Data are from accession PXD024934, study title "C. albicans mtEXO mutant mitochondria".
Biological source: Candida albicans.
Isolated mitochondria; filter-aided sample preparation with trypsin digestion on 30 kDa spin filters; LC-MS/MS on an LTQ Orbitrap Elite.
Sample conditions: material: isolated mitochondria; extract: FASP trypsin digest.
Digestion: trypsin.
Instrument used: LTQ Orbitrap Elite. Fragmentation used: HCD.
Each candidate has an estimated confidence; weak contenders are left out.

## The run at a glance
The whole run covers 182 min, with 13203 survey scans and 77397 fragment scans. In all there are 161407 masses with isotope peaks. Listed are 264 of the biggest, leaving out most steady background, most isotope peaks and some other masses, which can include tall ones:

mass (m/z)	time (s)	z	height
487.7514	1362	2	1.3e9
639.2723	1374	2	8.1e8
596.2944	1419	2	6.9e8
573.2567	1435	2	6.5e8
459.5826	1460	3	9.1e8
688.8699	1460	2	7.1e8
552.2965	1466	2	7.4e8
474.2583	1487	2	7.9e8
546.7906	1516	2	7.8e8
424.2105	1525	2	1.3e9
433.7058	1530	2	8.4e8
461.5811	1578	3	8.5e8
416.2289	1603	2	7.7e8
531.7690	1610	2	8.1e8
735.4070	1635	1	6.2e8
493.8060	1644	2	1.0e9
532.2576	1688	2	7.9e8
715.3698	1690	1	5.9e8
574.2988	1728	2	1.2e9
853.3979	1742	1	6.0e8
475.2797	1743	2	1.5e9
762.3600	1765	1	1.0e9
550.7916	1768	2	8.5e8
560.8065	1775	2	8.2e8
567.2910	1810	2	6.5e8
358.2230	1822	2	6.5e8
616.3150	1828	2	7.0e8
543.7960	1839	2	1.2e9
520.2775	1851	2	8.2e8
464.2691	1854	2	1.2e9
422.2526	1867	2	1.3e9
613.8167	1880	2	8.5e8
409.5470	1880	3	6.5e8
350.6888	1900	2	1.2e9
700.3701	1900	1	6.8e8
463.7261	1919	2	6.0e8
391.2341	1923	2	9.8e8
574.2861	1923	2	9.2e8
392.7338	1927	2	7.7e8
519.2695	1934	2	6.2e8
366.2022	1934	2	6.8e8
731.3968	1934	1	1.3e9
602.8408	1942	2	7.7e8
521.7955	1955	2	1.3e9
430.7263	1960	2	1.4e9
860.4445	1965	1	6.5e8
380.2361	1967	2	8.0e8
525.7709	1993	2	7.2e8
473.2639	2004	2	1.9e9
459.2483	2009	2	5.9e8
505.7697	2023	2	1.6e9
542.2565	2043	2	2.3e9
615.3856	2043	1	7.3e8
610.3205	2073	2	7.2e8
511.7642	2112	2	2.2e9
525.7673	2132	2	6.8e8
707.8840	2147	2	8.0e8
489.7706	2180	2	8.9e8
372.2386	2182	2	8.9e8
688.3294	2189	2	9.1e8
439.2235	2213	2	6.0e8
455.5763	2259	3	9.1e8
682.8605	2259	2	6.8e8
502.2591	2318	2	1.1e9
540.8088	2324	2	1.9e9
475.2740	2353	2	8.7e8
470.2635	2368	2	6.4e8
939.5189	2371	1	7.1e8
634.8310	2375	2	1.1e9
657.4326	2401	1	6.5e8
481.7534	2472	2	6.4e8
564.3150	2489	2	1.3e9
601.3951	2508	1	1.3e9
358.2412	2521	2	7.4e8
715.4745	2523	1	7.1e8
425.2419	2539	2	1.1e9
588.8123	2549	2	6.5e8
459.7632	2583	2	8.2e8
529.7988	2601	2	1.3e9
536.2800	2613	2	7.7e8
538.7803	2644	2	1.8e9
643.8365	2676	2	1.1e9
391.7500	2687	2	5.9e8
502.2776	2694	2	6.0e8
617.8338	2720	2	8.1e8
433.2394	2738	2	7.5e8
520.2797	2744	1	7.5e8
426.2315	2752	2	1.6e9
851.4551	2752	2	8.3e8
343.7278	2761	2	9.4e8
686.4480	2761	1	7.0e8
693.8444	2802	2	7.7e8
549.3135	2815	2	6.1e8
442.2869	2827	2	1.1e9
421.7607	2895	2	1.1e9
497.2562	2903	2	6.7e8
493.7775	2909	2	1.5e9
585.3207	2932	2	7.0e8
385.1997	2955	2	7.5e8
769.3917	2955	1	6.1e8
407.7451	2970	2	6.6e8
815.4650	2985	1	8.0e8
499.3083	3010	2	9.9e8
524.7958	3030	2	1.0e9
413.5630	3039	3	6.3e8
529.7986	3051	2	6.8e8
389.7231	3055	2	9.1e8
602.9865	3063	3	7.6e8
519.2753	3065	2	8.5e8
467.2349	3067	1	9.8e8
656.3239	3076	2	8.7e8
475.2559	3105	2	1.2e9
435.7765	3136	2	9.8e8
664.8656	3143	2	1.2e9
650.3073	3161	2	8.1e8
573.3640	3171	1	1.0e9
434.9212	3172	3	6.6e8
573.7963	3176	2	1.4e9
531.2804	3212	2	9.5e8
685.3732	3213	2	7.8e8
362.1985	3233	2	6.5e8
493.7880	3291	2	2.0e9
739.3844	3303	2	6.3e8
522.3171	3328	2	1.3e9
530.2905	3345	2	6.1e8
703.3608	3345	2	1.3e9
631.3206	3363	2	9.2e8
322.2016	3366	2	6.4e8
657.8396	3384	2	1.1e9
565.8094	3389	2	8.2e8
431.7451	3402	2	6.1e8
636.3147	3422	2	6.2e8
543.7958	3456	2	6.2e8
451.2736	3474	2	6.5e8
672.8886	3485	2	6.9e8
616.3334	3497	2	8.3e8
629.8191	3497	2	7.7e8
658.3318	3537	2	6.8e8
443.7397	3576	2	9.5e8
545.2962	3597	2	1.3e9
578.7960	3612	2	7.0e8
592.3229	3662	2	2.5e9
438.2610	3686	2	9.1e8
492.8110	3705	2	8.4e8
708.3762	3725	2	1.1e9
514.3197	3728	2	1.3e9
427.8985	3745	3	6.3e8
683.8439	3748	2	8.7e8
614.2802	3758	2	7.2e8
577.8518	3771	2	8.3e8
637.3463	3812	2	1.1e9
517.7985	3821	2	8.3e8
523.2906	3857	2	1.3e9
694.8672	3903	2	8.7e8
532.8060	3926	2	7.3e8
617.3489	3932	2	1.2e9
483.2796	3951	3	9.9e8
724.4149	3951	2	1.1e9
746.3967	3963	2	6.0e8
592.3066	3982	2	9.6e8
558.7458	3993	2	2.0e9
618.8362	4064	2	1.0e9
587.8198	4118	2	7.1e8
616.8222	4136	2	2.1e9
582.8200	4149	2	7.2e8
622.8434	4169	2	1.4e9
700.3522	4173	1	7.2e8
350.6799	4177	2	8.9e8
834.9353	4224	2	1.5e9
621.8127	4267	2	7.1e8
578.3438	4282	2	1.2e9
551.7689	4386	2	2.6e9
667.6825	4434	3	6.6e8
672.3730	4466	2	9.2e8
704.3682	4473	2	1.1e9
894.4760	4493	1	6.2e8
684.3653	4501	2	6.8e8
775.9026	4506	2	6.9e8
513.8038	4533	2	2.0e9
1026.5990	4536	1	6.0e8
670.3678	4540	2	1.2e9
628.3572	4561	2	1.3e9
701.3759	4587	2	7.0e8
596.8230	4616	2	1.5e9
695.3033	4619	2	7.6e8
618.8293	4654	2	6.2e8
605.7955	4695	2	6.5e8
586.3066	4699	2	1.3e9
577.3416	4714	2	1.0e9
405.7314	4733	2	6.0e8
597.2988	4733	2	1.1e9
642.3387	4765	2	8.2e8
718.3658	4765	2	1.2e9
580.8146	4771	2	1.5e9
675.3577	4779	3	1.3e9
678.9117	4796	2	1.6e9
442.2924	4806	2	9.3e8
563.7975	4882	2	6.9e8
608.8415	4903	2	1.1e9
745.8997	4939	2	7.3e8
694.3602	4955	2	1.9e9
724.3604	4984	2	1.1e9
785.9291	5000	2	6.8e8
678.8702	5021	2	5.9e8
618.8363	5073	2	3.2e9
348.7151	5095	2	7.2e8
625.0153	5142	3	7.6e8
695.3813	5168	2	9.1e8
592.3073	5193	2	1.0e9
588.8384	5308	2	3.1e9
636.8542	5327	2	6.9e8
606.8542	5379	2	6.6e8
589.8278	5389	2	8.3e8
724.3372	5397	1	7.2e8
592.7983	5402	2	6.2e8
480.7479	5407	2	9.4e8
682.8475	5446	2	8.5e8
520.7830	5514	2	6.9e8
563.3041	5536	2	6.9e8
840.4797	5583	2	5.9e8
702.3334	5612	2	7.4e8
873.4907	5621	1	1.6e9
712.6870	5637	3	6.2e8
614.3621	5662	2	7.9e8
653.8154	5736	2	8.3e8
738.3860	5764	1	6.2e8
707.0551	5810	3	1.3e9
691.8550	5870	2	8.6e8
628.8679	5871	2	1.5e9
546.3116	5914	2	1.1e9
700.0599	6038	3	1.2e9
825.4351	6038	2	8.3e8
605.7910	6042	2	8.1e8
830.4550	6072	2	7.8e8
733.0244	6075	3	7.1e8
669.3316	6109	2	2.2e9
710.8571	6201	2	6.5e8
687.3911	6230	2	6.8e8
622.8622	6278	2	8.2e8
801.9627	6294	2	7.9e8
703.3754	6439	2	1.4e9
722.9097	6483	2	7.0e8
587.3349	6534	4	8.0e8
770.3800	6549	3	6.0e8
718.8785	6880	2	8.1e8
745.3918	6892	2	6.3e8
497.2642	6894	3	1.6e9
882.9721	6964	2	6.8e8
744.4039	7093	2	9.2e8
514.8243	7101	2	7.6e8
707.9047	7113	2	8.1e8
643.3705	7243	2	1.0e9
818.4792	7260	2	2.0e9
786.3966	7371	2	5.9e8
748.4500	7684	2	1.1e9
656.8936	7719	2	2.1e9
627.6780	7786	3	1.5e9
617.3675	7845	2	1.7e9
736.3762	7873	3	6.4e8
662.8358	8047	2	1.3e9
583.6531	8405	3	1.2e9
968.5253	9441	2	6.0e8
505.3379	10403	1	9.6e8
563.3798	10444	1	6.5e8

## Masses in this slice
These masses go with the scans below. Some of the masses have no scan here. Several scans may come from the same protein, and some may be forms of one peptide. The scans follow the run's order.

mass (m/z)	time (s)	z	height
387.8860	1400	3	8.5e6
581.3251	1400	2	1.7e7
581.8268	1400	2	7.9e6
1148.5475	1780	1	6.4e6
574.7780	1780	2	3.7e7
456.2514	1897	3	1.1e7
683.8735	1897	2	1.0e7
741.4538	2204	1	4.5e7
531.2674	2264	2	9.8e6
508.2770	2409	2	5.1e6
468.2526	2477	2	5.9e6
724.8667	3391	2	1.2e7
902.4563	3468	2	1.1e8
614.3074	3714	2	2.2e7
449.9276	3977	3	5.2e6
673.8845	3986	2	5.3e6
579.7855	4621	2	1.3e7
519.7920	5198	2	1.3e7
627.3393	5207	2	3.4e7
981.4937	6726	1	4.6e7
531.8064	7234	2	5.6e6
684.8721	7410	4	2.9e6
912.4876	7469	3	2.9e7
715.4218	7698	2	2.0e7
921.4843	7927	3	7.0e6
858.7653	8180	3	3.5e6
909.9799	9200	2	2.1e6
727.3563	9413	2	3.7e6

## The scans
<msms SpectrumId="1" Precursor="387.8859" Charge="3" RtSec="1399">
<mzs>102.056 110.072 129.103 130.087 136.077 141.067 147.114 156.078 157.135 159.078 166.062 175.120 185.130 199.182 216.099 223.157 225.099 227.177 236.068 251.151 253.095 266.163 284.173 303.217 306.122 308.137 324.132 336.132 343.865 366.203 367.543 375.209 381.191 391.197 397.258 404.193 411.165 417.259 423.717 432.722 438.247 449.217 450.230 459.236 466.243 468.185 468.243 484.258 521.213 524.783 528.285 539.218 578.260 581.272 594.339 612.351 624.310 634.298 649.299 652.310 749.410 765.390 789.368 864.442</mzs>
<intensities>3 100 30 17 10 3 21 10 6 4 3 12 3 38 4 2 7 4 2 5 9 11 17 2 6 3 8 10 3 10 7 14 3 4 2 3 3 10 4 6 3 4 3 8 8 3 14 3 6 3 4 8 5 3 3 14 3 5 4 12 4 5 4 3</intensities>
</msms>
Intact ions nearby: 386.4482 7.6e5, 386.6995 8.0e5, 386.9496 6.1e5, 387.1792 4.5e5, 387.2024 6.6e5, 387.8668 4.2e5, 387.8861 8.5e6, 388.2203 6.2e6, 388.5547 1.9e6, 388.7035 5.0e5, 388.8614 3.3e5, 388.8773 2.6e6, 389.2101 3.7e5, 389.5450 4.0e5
Best match: LIADHSQIHK
Estimated confidence: firm, 99%
Annotation: 110.07 H immonium, 129.10 y(1)-H2O+, 130.09 y(1)-NH3+, 147.11 y(1)+, 157.14 internal IA-CO, 185.13 internal IA, 199.18 a(2)+, 216.10 internal SQ, 223.16 internal IH-CO, 225.10 internal HS, 227.18 b(2)+, 251.15 internal IH, 253.10 internal DH, 266.16 y(2)-H2O+, 284.17 y(2)+, 324.13 internal ADH, 366.20 y(6)-H2O++, 375.21 y(6)++, 397.26 y(3)+, 411.17 internal ADHS, 423.72 y(7)-H2O++, 432.72 y(7)++, 459.24 y(8)-H2O++, 466.24 internal HSQI, 468.19 internal DHSQ, 468.24 y(8)++, 524.78 y(9)++, 594.34 y(5)-H2O+, 612.35 y(5)+, 749.41 y(6)+, 765.39 b(7)+, 864.44 y(7)+

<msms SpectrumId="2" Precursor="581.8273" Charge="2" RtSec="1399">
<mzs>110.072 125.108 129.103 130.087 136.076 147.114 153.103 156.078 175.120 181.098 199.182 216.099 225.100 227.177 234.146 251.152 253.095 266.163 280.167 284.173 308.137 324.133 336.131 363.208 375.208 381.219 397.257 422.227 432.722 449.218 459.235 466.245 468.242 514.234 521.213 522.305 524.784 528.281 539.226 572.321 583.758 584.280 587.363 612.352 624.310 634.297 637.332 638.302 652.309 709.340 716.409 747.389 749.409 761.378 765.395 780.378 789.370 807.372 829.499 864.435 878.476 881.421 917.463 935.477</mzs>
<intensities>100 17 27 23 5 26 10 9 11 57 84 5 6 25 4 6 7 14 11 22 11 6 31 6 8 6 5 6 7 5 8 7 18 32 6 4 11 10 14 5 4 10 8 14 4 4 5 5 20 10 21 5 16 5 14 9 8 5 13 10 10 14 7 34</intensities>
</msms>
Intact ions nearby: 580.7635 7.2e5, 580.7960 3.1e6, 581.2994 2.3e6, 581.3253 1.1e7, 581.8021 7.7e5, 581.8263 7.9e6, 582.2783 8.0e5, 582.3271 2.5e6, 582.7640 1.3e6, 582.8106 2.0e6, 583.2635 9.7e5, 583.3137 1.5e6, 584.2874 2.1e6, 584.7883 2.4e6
Best match: LIADHSQIHK isolated at M+1
Estimated confidence: firm, 99%
Annotation: 110.07 H immonium, 129.10 y(1)-H2O+, 130.09 y(1)-NH3+, 147.11 y(1)+, 199.18 a(2)+, 216.10 internal SQ, 225.10 internal HS, 227.18 b(2)+, 251.15 internal IH, 253.10 internal DH, 266.16 y(2)-H2O+, 284.17 y(2)+, 324.13 internal ADH, 375.21 y(6)++, 397.26 y(3)+, 432.72 y(7)++, 459.24 y(8)-H2O++, 466.25 internal HSQI, 468.24 y(8)++, 524.78 y(9)++, 572.32 precursor-H2O++, 612.35 y(5)+, 637.33 b(6)+, 747.39 b(7)-H2O+, 749.41 y(6)+, 765.40 b(7)+, 864.44 y(7)+, 878.48 b(8)+, 917.46 y(8)-H2O+, 935.48 y(8)+

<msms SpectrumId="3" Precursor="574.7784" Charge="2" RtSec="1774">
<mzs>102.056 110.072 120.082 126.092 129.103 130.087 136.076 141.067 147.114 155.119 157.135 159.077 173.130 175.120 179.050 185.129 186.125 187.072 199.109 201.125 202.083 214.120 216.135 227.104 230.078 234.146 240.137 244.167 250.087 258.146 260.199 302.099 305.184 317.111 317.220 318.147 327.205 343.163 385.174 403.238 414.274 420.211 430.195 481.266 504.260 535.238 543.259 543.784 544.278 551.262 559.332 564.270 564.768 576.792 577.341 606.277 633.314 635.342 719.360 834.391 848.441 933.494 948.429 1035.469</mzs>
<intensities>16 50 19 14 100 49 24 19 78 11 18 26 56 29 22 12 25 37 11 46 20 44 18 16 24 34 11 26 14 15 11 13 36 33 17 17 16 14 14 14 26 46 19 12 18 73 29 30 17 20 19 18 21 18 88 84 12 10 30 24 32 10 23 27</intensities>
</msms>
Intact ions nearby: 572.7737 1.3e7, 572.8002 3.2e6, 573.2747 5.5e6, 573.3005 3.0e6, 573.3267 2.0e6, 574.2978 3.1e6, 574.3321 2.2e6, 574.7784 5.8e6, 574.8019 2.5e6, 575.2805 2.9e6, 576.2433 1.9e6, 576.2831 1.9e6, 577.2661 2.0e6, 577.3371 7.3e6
Best match: SNLDIEENSK
Estimated confidence: firm, 99%
Annotation: 102.06 E immonium, 129.10 y(1)-H2O+, 130.09 y(1)-NH3+, 147.11 y(1)+, 202.08 b(2)+, 216.14 y(2)-H2O+, 234.15 y(2)+, 343.16 internal NLD, 430.20 b(4)+, 606.28 y(5)+, 719.36 y(6)+, 834.39 y(7)+

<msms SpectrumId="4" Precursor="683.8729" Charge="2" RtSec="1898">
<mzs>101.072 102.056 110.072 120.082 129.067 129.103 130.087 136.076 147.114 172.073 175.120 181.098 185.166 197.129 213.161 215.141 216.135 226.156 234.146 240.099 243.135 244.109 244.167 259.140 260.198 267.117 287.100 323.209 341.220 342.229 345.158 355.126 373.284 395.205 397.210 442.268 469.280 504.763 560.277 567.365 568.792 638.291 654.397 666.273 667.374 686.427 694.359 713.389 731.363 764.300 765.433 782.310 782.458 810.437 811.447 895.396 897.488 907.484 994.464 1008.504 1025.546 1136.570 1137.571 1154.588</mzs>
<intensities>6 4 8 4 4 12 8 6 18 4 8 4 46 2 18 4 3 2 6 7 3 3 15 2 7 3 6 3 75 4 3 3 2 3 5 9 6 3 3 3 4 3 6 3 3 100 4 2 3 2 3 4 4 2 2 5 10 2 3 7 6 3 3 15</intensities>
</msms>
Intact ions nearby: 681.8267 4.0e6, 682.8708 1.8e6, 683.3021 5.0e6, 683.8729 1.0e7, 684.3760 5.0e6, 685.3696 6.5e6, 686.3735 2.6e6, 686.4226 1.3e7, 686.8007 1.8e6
Best match: VIEQDQSGHIIK
Estimated confidence: firm, 99%
Annotation: 101.07 Q immonium, 102.06 E immonium, 110.07 H immonium, 129.10 y(1)-H2O+, 130.09 y(1)-NH3+, 147.11 y(1)+, 185.17 a(2)+, 213.16 b(2)+, 260.20 y(2)+, 373.28 y(3)+, 395.21 internal SGHI, 504.76 y(9)-NH3++, 567.37 y(5)+, 568.79 y(10)-H2O++, 654.40 y(6)+, 765.43 y(7)-NH3+, 782.46 y(7)+, 897.49 y(8)+, 994.46 b(9)+, 1025.55 y(9)+, 1136.57 y(10)-H2O+, 1137.57 y(10)-H2O+ isotope, 1154.59 y(10)+

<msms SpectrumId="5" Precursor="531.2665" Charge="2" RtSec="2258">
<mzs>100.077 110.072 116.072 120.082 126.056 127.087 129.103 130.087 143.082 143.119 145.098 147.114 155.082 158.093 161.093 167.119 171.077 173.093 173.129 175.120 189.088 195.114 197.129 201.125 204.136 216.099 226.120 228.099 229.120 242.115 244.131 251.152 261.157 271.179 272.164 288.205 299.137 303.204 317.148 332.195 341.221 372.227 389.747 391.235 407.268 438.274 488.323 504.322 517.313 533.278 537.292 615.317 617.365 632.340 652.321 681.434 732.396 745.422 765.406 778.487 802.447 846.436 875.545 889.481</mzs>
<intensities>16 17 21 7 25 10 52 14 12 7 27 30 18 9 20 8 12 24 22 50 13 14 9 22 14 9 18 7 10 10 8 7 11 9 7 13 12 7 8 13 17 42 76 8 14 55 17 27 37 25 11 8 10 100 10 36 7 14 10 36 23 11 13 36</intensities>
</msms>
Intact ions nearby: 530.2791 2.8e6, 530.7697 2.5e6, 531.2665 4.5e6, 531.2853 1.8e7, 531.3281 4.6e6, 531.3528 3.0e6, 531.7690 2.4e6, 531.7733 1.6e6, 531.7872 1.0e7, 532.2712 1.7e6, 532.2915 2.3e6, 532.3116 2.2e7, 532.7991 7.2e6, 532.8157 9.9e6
Best match: TNNDSLELR
Estimated confidence: good, 90%
Annotation: 158.09 y(1)-NH3+, 175.12 y(1)+, 216.10 b(2)+, 271.18 y(2)-NH3+, 288.21 y(2)+, 617.37 y(5)+, 732.40 y(6)+, 846.44 y(7)+

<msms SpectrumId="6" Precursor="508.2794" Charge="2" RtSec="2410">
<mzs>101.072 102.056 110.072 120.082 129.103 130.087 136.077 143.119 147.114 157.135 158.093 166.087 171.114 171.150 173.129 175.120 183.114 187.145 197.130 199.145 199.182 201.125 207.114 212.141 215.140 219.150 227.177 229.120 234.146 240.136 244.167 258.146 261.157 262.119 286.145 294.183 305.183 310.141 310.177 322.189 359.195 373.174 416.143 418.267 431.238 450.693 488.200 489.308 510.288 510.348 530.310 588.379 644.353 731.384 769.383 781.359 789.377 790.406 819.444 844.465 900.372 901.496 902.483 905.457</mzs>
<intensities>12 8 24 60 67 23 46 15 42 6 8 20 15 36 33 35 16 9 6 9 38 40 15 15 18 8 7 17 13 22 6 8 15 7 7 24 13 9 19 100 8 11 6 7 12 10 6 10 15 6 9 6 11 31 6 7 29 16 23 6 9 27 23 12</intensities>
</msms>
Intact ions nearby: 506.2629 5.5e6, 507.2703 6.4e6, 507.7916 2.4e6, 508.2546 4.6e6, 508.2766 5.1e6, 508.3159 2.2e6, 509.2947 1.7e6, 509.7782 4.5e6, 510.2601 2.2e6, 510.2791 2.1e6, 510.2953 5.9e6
Best match: ILGDENINK
Estimated confidence: good, 90%
Annotation: 102.06 E immonium, 129.10 y(1)-H2O+, 130.09 y(1)-NH3+, 147.11 y(1)+, 199.18 a(2)+, 227.18 b(2)+, 261.16 y(2)+, 789.38 y(7)+

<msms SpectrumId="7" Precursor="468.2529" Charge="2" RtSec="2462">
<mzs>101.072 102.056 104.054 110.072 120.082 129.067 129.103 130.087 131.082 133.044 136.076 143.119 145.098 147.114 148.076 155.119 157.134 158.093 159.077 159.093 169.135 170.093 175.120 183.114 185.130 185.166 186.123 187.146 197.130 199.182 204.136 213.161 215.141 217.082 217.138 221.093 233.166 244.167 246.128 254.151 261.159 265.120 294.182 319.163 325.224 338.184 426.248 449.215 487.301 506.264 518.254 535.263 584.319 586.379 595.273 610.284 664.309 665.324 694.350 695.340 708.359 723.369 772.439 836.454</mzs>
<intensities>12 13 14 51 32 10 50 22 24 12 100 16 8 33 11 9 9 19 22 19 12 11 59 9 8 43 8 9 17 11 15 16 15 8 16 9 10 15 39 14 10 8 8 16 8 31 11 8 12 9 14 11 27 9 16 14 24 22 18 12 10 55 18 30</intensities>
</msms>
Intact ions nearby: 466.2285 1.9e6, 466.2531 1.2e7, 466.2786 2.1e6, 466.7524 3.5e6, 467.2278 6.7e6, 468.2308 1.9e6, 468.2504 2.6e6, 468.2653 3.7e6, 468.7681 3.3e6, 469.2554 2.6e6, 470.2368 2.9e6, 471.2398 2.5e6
Best match: YGEVVNVR
Estimated confidence: firm, 99%
Annotation: 102.06 E immonium, 136.08 Y immonium, 158.09 y(1)-NH3+, 175.12 y(1)+, 221.09 b(2)+, 487.30 y(4)+, 586.38 y(5)+, 772.44 y(7)+

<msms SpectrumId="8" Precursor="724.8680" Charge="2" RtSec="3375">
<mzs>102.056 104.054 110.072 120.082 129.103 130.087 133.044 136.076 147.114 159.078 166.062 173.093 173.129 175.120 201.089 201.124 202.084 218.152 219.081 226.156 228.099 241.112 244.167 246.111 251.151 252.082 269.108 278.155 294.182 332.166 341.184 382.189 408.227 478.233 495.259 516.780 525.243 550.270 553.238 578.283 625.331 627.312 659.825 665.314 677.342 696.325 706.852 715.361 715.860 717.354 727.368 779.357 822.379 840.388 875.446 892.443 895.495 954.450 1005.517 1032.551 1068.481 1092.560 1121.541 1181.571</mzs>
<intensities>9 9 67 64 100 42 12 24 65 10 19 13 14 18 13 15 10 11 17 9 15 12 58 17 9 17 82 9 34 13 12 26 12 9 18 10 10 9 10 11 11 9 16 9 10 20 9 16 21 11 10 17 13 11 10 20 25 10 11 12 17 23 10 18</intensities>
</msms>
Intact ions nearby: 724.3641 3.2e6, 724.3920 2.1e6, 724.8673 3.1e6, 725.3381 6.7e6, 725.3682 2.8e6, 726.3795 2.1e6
Best match: EATNHSSLLSNFK isolated at M+1
Estimated confidence: firm, 99%
Annotation: 102.06 a(1)+, 110.07 H immonium, 120.08 F immonium, 129.10 y(1)-H2O+, 130.09 y(1)-NH3+, 147.11 y(1)+, 173.09 a(2)+, 201.09 b(2)+, 294.18 y(2)+, 408.23 y(3)+, 478.23 y(4)-NH3+, 495.26 y(4)+, 516.78 y(9)++, 525.24 a(5)+, 553.24 b(5)+, 715.36 precursor-H2O++, 715.86 precursor-NH3++, 822.38 b(8)-H2O+, 840.39 b(8)+, 895.50 y(8)+, 1032.55 y(9)+

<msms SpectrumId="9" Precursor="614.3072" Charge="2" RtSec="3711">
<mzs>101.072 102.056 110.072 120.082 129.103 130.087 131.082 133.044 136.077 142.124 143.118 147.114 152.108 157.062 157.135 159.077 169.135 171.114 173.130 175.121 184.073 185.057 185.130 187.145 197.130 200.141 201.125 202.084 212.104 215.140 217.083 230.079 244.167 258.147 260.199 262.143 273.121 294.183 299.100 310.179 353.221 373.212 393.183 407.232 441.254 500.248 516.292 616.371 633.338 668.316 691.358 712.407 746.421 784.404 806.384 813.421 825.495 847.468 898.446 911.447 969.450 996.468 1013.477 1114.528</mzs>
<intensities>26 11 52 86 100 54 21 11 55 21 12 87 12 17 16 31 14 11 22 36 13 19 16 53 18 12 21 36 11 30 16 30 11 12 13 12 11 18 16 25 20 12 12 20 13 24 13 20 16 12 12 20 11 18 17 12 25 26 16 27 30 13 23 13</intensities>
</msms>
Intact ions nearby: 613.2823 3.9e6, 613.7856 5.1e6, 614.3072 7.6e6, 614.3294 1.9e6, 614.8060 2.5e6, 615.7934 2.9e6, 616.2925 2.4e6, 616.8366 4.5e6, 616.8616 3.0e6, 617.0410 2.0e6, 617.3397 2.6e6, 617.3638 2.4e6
Best match: LTDNGGTQFFK
Estimated confidence: firm, 99%
Annotation: 101.07 Q immonium, 120.08 F immonium, 129.10 y(1)-H2O+, 130.09 y(1)-NH3+, 147.11 y(1)+, 187.15 a(2)+, 197.13 b(2)-H2O+, 215.14 b(2)+, 294.18 y(2)+, 441.25 y(3)+, 784.40 y(7)+, 898.45 y(8)+, 1013.48 y(9)+, 1114.53 y(10)+

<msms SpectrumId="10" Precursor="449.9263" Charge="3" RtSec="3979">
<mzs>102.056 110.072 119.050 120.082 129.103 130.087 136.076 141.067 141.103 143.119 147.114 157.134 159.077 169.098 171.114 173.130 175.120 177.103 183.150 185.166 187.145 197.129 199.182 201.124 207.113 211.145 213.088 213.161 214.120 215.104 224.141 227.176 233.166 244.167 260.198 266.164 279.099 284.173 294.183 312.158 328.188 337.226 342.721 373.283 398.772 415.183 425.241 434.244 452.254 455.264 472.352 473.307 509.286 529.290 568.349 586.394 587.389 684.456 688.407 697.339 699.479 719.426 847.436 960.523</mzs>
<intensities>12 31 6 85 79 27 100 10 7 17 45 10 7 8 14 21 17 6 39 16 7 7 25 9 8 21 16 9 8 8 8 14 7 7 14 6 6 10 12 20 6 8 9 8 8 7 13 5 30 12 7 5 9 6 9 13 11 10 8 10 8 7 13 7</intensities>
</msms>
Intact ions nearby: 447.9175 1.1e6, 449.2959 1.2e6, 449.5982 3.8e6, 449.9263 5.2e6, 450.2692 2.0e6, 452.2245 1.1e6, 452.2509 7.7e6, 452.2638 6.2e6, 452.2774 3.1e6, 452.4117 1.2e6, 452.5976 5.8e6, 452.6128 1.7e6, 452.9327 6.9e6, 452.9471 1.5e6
Best match: IKEEYPDVLIK isolated at M+1
Estimated confidence: good, 85%
Alternatives: something else (speculative, 15%)
Annotation: 102.06 E immonium, 129.10 y(1)-H2O+, 130.09 y(1)-NH3+, 136.08 Y immonium, 147.11 y(1)+, 187.15 y(3)++, 260.20 y(2)+, 312.16 internal PDV, 328.19 internal DVL, 342.72 y(6)++, 373.28 y(3)+, 425.24 internal PDVL, 472.35 y(4)+

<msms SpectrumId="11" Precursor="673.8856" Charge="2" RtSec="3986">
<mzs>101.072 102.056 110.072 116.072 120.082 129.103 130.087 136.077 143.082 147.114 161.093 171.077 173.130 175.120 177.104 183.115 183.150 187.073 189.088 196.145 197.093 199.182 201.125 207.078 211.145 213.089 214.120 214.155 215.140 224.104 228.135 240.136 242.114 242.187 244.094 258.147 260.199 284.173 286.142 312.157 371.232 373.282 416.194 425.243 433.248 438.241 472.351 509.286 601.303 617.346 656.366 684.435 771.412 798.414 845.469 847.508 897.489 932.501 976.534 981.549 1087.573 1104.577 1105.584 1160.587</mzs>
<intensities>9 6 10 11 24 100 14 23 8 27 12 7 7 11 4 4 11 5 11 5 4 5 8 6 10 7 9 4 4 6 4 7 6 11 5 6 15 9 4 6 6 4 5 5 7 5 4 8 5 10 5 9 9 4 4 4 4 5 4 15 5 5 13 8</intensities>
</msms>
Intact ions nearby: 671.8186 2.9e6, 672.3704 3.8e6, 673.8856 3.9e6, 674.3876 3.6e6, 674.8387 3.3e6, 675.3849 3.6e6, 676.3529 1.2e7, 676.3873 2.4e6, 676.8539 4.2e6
Best match: IKEEYPDVLIK
Estimated confidence: firm, 99%
Annotation: 102.06 E immonium, 129.10 y(1)-H2O+, 130.09 y(1)-NH3+, 136.08 Y immonium, 147.11 y(1)+, 242.19 b(2)+, 260.20 y(2)+, 312.16 internal PDV, 371.23 b(3)+, 373.28 y(3)+, 425.24 internal PDVL, 472.35 y(4)+, 617.35 y(10)++, 684.44 y(6)+, 847.51 y(7)+, 976.53 y(8)+, 1087.57 b(9)+, 1105.58 y(9)+

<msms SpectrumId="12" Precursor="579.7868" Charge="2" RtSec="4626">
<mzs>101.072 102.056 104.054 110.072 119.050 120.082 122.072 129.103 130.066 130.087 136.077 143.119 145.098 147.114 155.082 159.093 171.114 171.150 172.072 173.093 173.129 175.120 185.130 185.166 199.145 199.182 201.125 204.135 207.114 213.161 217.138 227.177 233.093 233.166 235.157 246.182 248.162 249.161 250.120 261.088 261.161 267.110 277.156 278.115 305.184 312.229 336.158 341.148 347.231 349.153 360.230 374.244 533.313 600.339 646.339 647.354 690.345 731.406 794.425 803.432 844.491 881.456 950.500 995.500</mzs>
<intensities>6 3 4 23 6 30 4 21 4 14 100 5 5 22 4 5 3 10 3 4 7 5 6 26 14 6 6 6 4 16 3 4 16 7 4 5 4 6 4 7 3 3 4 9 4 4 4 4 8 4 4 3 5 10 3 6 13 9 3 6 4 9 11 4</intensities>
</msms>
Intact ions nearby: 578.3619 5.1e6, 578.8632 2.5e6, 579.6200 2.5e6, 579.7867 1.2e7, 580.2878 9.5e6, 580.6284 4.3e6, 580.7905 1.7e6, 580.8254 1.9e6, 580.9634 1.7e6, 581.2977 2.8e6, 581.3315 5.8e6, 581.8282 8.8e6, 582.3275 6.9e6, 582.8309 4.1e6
Best match: YNSFNWTVK
Estimated confidence: firm, 99%
Annotation: 120.08 F immonium, 129.10 y(1)-H2O+, 130.09 y(1)-NH3+, 136.08 Y immonium, 147.11 y(1)+, 159.09 W immonium, 173.13 internal TV-CO, 201.13 internal TV, 246.18 y(2)+, 250.12 a(2)+, 261.09 b(2)-NH3+, 278.12 b(2)+, 347.23 y(3)+, 349.15 internal NSF, 533.31 y(4)+, 647.35 y(5)+, 794.43 y(6)+, 881.46 y(7)+, 995.50 y(8)+
Apparently also in the isolation window: VVLITGAGAGLGK [z=2] - 199.15 b(2)+, 204.14 y(2)+, 312.23 b(3)+, 374.24 y(4)+, 731.41 y(9)+, 844.49 y(10)+

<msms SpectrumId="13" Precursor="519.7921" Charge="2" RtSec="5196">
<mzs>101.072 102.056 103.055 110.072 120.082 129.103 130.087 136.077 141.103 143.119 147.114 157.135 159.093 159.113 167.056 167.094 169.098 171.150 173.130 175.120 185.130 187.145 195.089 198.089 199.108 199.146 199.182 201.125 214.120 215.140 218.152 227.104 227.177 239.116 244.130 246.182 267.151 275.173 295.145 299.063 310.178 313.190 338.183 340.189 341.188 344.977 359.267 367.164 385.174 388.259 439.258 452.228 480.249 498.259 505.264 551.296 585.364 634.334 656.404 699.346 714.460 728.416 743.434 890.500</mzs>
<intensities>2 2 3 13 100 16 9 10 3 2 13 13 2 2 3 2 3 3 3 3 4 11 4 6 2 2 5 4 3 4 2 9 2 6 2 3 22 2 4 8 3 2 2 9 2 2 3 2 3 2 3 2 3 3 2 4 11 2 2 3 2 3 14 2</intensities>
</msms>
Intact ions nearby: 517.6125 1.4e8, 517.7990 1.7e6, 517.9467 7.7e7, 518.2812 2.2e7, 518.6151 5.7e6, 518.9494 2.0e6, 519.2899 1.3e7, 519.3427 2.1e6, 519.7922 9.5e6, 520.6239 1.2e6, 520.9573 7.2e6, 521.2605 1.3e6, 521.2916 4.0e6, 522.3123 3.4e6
Best match: FFSAPELVK isolated at M+1
Estimated confidence: firm, 99%
Annotation: 102.06 E immonium, 120.08 F immonium, 129.10 y(1)-H2O+, 130.09 y(1)-NH3+, 141.10 internal AP-CO, 147.11 y(1)+, 169.10 internal AP, 199.11 internal PE-CO, 227.10 internal PE, 246.18 y(2)+, 267.15 a(2)+, 295.15 b(2)+, 340.19 internal PEL, 359.27 y(3)+, 385.17 internal SAPE, 439.26 internal PELV, 585.36 y(5)+, 656.40 y(6)+, 743.43 y(7)+, 890.50 y(8)+

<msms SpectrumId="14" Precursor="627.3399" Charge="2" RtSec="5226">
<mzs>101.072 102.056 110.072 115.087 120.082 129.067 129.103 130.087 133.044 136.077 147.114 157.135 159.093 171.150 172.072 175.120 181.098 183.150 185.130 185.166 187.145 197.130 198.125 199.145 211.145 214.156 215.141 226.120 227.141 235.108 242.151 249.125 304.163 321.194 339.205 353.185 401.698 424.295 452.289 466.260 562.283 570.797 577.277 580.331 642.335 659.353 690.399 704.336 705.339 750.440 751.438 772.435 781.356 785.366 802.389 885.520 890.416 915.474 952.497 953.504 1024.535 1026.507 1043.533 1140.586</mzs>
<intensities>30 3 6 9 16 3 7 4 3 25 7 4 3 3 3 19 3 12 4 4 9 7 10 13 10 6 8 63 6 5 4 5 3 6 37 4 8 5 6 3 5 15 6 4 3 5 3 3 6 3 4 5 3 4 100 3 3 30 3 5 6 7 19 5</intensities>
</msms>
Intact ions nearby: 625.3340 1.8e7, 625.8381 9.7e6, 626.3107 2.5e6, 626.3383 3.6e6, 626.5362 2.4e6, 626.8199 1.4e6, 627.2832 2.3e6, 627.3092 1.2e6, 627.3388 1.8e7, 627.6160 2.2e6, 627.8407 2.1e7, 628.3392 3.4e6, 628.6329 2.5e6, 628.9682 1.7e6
Best match: LPQLPQSWER
Estimated confidence: firm, 99%
Annotation: 101.07 Q immonium, 102.06 E immonium, 159.09 W immonium, 175.12 y(1)+, 183.15 a(2)+, 198.13 internal PQ-CO, 211.15 b(2)+, 214.16 internal QL-CO, 226.12 internal PQ, 242.15 internal QL, 304.16 y(2)+, 321.19 b(3)-H2O+, 339.21 b(3)+, 401.70 y(6)++, 424.30 a(4)+, 452.29 b(4)+, 562.28 y(9)-NH3++, 570.80 y(9)++, 577.28 y(4)+, 705.34 y(5)+, 785.37 y(6)-NH3+, 802.39 y(6)+, 915.47 y(7)+, 1026.51 y(8)-NH3+, 1043.53 y(8)+, 1140.59 y(9)+

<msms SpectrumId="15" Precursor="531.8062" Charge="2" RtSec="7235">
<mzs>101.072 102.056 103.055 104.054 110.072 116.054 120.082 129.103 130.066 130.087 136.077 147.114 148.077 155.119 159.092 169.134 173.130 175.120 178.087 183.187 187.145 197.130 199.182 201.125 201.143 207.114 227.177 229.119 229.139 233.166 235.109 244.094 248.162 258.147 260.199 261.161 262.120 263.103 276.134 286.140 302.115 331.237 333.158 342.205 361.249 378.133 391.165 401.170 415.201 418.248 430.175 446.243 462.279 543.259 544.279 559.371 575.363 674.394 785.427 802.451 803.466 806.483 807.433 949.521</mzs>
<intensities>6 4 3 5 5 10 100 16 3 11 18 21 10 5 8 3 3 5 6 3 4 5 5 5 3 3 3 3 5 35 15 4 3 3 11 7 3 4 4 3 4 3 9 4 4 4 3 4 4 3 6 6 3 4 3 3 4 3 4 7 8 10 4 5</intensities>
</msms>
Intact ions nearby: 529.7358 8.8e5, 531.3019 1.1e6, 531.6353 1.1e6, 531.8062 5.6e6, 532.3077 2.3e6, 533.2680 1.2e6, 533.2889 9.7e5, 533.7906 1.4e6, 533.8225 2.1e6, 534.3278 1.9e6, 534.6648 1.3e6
Best match: LFQDWLIK
Estimated confidence: firm, 99%
Annotation: 101.07 Q immonium, 120.08 F immonium, 129.10 y(1)-H2O+, 130.09 y(1)-NH3+, 147.11 y(1)+, 159.09 W immonium, 199.18 internal LI-CO, 227.18 internal LI, 233.17 a(2)+, 244.09 internal QD, 260.20 y(2)+, 261.16 b(2)+, 276.13 internal FQ, 302.12 internal DW, 391.17 internal FQD, 415.20 internal DWL, 430.18 internal QDW, 543.26 internal QDWL, 674.39 y(5)+, 785.43 y(6)-NH3+, 802.45 y(6)+, 949.52 y(7)+

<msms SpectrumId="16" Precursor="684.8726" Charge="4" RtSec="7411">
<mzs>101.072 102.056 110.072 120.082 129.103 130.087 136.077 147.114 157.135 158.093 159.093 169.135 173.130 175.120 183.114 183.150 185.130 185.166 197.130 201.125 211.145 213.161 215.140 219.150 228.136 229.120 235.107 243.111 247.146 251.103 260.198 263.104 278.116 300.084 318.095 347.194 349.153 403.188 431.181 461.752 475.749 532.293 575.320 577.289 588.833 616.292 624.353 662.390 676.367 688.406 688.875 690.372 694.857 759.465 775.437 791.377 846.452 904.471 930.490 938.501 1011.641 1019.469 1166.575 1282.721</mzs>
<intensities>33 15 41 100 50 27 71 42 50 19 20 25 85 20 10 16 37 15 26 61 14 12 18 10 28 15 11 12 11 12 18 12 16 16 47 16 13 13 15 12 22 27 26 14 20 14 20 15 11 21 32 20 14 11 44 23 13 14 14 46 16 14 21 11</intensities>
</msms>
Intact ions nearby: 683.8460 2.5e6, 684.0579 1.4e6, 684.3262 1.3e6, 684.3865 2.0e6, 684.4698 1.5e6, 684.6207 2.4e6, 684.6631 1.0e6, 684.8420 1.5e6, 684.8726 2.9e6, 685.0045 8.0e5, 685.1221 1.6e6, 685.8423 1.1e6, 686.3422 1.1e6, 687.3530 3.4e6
Best match: RLPADHPYIIAEISDINEQVIAEK isolated at M+2
Estimated confidence: good, 90%
Annotation: 101.07 Q immonium, 102.06 E immonium, 110.07 H immonium, 129.10 y(1)-H2O+, 130.09 y(1)-NH3+, 136.08 Y immonium, 147.11 y(1)+, 175.12 b(3)-H2O++, 347.19 y(3)+, 475.75 b(8)++, 532.29 b(9)++, 588.83 b(10)++, 624.35 b(11)++, 688.88 b(12)++, 690.37 b(6)+, 846.45 b(15)++, 930.49 y(8)+

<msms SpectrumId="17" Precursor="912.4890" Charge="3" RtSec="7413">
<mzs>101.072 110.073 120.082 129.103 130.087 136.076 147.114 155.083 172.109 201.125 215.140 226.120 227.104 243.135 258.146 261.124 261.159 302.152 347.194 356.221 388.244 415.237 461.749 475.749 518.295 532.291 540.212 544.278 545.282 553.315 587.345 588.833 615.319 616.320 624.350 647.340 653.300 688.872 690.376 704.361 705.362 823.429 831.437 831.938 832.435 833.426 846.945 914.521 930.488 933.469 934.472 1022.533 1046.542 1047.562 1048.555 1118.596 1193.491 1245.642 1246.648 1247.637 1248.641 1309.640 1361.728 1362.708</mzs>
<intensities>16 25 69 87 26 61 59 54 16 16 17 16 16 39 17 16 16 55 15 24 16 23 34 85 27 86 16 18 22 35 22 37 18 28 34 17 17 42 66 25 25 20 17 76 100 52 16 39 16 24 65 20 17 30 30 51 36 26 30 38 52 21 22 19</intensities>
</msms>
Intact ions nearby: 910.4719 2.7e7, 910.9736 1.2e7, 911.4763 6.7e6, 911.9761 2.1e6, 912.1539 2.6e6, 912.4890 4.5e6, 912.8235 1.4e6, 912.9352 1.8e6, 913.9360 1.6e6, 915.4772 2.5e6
Best match: RLPADHPYIIAEISDINEQVIAEK isolated at M+1
Estimated confidence: good, 90%
Annotation: 101.07 Q immonium, 110.07 H immonium, 129.10 y(1)-H2O+, 130.09 y(1)-NH3+, 136.08 Y immonium, 147.11 y(1)+, 258.15 y(2)-H2O+, 347.19 y(3)+, 475.75 b(8)++, 532.29 b(9)++, 553.32 b(5)+, 588.83 b(10)++, 624.35 b(11)++, 688.87 b(12)++, 690.38 b(6)+, 930.49 y(8)+, 933.47 b(8)-NH3+, 934.47 b(8)-NH3+ isotope, 1046.54 b(9)-NH3+, 1245.64 y(11)+, 1246.65 y(11)+ isotope

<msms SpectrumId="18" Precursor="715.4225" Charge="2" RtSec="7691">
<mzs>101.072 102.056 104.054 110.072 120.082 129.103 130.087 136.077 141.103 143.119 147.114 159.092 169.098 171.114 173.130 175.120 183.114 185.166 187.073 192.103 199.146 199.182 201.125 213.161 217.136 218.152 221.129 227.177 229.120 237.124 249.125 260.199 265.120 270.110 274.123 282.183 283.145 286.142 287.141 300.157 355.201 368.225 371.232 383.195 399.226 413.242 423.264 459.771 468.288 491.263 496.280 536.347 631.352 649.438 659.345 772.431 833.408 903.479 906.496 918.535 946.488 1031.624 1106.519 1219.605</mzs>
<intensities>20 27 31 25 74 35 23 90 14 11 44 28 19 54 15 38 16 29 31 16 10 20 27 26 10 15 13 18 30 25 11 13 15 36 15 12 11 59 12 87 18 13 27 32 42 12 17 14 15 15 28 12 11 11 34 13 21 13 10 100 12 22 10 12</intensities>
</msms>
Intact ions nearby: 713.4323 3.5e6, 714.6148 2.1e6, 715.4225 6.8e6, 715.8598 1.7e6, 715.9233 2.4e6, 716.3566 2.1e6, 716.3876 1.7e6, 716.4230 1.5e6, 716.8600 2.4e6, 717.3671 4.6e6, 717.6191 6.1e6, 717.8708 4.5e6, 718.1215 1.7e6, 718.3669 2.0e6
Best match: LGEVLPGDILYIK
Estimated confidence: firm, 99%
Annotation: 102.06 E immonium, 129.10 y(1)-H2O+, 130.09 y(1)-NH3+, 136.08 Y immonium, 143.12 a(2)+, 147.11 y(1)+, 171.11 b(2)+, 260.20 y(2)+, 270.11 internal PGD, 286.14 internal GEV, 300.16 b(3)+, 371.23 a(4)+, 383.20 internal LPGD, 399.23 b(4)+, 423.26 y(3)+, 459.77 y(8)++, 496.28 internal PGDIL, 536.35 y(4)+, 649.44 y(5)+, 659.35 internal PGDILY, 918.54 y(8)+, 1031.62 y(9)+

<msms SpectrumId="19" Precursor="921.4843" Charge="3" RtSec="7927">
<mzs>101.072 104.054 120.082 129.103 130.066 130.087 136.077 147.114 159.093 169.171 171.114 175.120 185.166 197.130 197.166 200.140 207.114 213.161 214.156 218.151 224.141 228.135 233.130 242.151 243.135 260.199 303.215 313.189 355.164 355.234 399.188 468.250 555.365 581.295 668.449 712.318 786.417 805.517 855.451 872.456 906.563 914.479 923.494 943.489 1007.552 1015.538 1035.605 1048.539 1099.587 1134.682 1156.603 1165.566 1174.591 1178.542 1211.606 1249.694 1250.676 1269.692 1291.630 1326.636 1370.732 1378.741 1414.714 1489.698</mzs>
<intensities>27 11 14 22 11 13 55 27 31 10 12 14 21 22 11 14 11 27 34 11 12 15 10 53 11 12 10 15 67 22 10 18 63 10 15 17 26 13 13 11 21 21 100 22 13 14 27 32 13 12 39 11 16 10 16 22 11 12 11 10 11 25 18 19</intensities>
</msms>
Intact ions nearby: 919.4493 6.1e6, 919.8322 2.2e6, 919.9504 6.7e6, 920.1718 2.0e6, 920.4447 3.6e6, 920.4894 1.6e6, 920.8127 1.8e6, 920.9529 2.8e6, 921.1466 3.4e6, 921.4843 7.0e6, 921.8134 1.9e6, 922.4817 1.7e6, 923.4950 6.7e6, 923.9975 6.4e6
Best match: unassigned

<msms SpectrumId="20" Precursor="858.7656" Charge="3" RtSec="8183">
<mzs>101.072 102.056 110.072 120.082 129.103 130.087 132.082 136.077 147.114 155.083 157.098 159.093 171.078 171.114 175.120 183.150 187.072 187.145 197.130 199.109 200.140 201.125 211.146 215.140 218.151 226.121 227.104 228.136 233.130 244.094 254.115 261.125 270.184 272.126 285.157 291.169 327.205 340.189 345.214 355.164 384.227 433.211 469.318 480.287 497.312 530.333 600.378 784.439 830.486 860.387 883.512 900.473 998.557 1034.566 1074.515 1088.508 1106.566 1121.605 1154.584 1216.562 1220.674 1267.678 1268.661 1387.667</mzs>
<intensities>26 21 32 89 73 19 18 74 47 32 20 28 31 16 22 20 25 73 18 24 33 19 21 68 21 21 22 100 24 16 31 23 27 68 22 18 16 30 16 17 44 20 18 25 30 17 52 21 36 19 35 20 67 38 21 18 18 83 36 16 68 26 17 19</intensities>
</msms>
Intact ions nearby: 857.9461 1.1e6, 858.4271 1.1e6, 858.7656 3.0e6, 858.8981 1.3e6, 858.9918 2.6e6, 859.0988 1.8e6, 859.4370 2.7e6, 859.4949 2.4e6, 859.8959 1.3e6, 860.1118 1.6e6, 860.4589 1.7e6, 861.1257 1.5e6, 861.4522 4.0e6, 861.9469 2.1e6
Best match: STTLGEGEPYTAVIYEFDPVKEK isolated at M+1
Estimated confidence: tentative, 60%
Alternatives: something else (tentative, 40%)
Annotation: 102.06 E immonium, 120.08 F immonium, 129.10 y(1)-H2O+, 130.09 y(1)-NH3+, 136.08 Y immonium, 147.11 y(1)+, 171.08 b(2)-H2O+, 244.09 internal GEG, 272.13 b(3)-H2O+, 433.21 internal PYTA, 600.38 y(5)+, 1154.58 y(9)+, 1267.68 y(10)+

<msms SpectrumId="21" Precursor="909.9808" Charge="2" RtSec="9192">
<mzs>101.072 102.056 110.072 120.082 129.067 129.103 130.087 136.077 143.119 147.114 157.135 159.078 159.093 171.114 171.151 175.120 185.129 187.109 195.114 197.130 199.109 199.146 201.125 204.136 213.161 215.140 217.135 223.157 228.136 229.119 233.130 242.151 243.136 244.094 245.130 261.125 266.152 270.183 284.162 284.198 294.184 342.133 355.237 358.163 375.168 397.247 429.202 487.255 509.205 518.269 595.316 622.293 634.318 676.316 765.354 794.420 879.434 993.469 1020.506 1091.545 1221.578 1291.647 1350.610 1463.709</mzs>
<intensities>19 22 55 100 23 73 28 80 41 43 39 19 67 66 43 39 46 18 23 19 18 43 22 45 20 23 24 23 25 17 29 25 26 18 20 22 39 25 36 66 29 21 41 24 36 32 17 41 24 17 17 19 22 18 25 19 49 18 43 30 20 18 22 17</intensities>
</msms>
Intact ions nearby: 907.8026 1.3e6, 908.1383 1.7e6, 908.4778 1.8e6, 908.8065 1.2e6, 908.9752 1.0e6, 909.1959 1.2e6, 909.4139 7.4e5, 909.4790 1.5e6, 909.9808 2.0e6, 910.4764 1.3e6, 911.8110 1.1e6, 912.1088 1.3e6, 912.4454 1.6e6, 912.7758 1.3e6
Best match: GIIALEDINPDEMIFK isolated at M+1
Estimated confidence: firm, 99%
Annotation: 102.06 E immonium, 120.08 F immonium, 129.10 y(1)-H2O+, 130.09 y(1)-NH3+, 143.12 a(2)+, 147.11 y(1)+, 171.11 b(2)+, 284.20 b(3)+, 294.18 y(2)+, 342.13 internal PDE, 355.24 b(4)+, 358.16 internal LED, 429.20 internal ALED, 765.35 y(6)-NH3+, 879.43 y(7)+, 993.47 y(8)+, 1221.58 y(10)+, 1350.61 y(11)+, 1463.71 y(12)+

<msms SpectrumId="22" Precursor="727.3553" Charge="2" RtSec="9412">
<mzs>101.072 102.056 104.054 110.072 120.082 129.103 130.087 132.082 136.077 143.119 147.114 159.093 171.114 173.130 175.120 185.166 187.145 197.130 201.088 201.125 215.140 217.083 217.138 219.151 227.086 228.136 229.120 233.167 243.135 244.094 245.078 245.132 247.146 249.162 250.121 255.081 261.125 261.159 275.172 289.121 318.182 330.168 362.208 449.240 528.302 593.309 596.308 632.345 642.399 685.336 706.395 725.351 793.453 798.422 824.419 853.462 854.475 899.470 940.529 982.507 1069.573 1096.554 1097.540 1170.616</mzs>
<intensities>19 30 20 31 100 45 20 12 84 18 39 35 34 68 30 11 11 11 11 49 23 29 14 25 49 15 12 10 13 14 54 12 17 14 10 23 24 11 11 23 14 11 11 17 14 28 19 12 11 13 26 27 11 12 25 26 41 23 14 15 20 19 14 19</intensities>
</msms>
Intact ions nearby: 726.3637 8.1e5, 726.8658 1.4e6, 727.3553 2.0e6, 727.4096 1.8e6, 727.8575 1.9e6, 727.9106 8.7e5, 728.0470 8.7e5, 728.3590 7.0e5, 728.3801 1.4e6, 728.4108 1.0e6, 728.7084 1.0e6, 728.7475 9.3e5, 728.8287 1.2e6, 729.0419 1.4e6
Best match: DELNEFIAEFAR
Estimated confidence: firm, 99%
Annotation: 102.06 E immonium, 120.08 F immonium, 175.12 y(1)+, 217.08 a(2)+, 245.08 b(2)+, 330.17 a(3)+, 593.31 y(5)+, 706.40 y(6)+, 853.46 y(7)+, 982.51 y(8)+, 1096.55 y(9)+

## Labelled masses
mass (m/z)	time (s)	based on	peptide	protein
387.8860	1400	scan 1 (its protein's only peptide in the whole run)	LIADHSQIHK	HGT17 (rests on one peptide)
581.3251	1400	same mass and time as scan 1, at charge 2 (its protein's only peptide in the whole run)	LIADHSQIHK	HGT17 (rests on one peptide)
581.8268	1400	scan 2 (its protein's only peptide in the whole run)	LIADHSQIHK isolated at M+1	HGT17 (rests on one peptide)
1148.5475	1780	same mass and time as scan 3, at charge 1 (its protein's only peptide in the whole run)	SNLDIEENSK	DNA replication regulator Sld3 C-terminal domain-containing protein (A0A1D8PKJ1) (rests on one peptide)
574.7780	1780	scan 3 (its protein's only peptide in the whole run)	SNLDIEENSK	DNA replication regulator Sld3 C-terminal domain-containing protein (A0A1D8PKJ1) (rests on one peptide)
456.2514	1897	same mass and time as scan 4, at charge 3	VIEQDQSGHIIK	BBC1
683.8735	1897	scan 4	VIEQDQSGHIIK	BBC1
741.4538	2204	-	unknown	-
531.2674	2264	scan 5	TNNDSLELR	CCA tRNA nucleotidyltransferase, mitochondrial (A0A1D8PL79)
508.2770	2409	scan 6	ILGDENINK	CCA tRNA nucleotidyltransferase, mitochondrial (A0A1D8PL79)
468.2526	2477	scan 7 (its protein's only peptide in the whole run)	YGEVVNVR	MUD2 (rests on one peptide)
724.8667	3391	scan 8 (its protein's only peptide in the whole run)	EATNHSSLLSNFK isolated at M+1	HGT17 (rests on one peptide)
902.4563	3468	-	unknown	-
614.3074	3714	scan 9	LTDNGGTQFFK	HIG1 domain-containing protein (Q5AJA1)
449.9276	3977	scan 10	IKEEYPDVLIK isolated at M+1	CGA1
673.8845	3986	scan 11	IKEEYPDVLIK	CGA1
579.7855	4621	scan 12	YNSFNWTVK	HIG1 domain-containing protein (Q5AJA1)
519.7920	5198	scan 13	FFSAPELVK isolated at M+1	CCA tRNA nucleotidyltransferase, mitochondrial (A0A1D8PL79)
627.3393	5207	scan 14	LPQLPQSWER	HIG1 domain-containing protein (Q5AJA1)
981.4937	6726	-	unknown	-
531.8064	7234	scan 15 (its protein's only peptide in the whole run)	LFQDWLIK	RMS1 (rests on one peptide)
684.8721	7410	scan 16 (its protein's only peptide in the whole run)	RLPADHPYIIAEISDINEQVIAEK isolated at M+2	HGT17 (rests on one peptide)
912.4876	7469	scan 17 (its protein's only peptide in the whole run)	RLPADHPYIIAEISDINEQVIAEK isolated at M+1	HGT17 (rests on one peptide)
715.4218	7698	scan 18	LGEVLPGDILYIK	BBC1
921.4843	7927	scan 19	unknown	-
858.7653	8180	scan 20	STTLGEGEPYTAVIYEFDPVKEK isolated at M+1 (uncertain)	BBC1, if the peptide is right
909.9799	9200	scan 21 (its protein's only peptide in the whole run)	GIIALEDINPDEMIFK isolated at M+1	RMS1 (rests on one peptide)
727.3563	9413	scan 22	DELNEFIAEFAR	CGA1

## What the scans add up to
- Scans 1, 2, 8, 16 and 17: 3 peptides of Hgt17p (HGT17, A0A1D8PL74). These scans cover residues 284-320 and 555-564 of its 612 residues.
- Scans 4 and 18: 2 peptides of Bbc1p (BBC1, A0A1D8PE54). These scans cover residues 866-878 and 917-928 of its 954 residues. Scan 20 may belong here too.
- Scans 5, 6 and 13: 3 peptides of CCA tRNA nucleotidyltransferase, mitochondrial (CAALFM_C400880WA, A0A1D8PL79). These scans cover residues 32-40, 381-389 and 441-449 of its 531 residues.
- Scans 9, 12 and 14: 3 peptides of HIG1 domain-containing protein (CAALFM_C301540WA, Q5AJA1). These scans cover residues 46-54, 69-79 and 178-187 of its 195 residues.
- Scans 10, 11 and 22: 2 peptides of FAR1 domain-containing protein (CGA1, A0A1D8PFM7). These scans cover residues 215-226 and 351-361 of its 573 residues.
- Scans 15 and 21: 2 peptides of Ribosomal lysine N-methyltransferase 4 (RMS1, A0A1D8PNN9). These scans cover residues 10-17 and 39-54 of its 552 residues.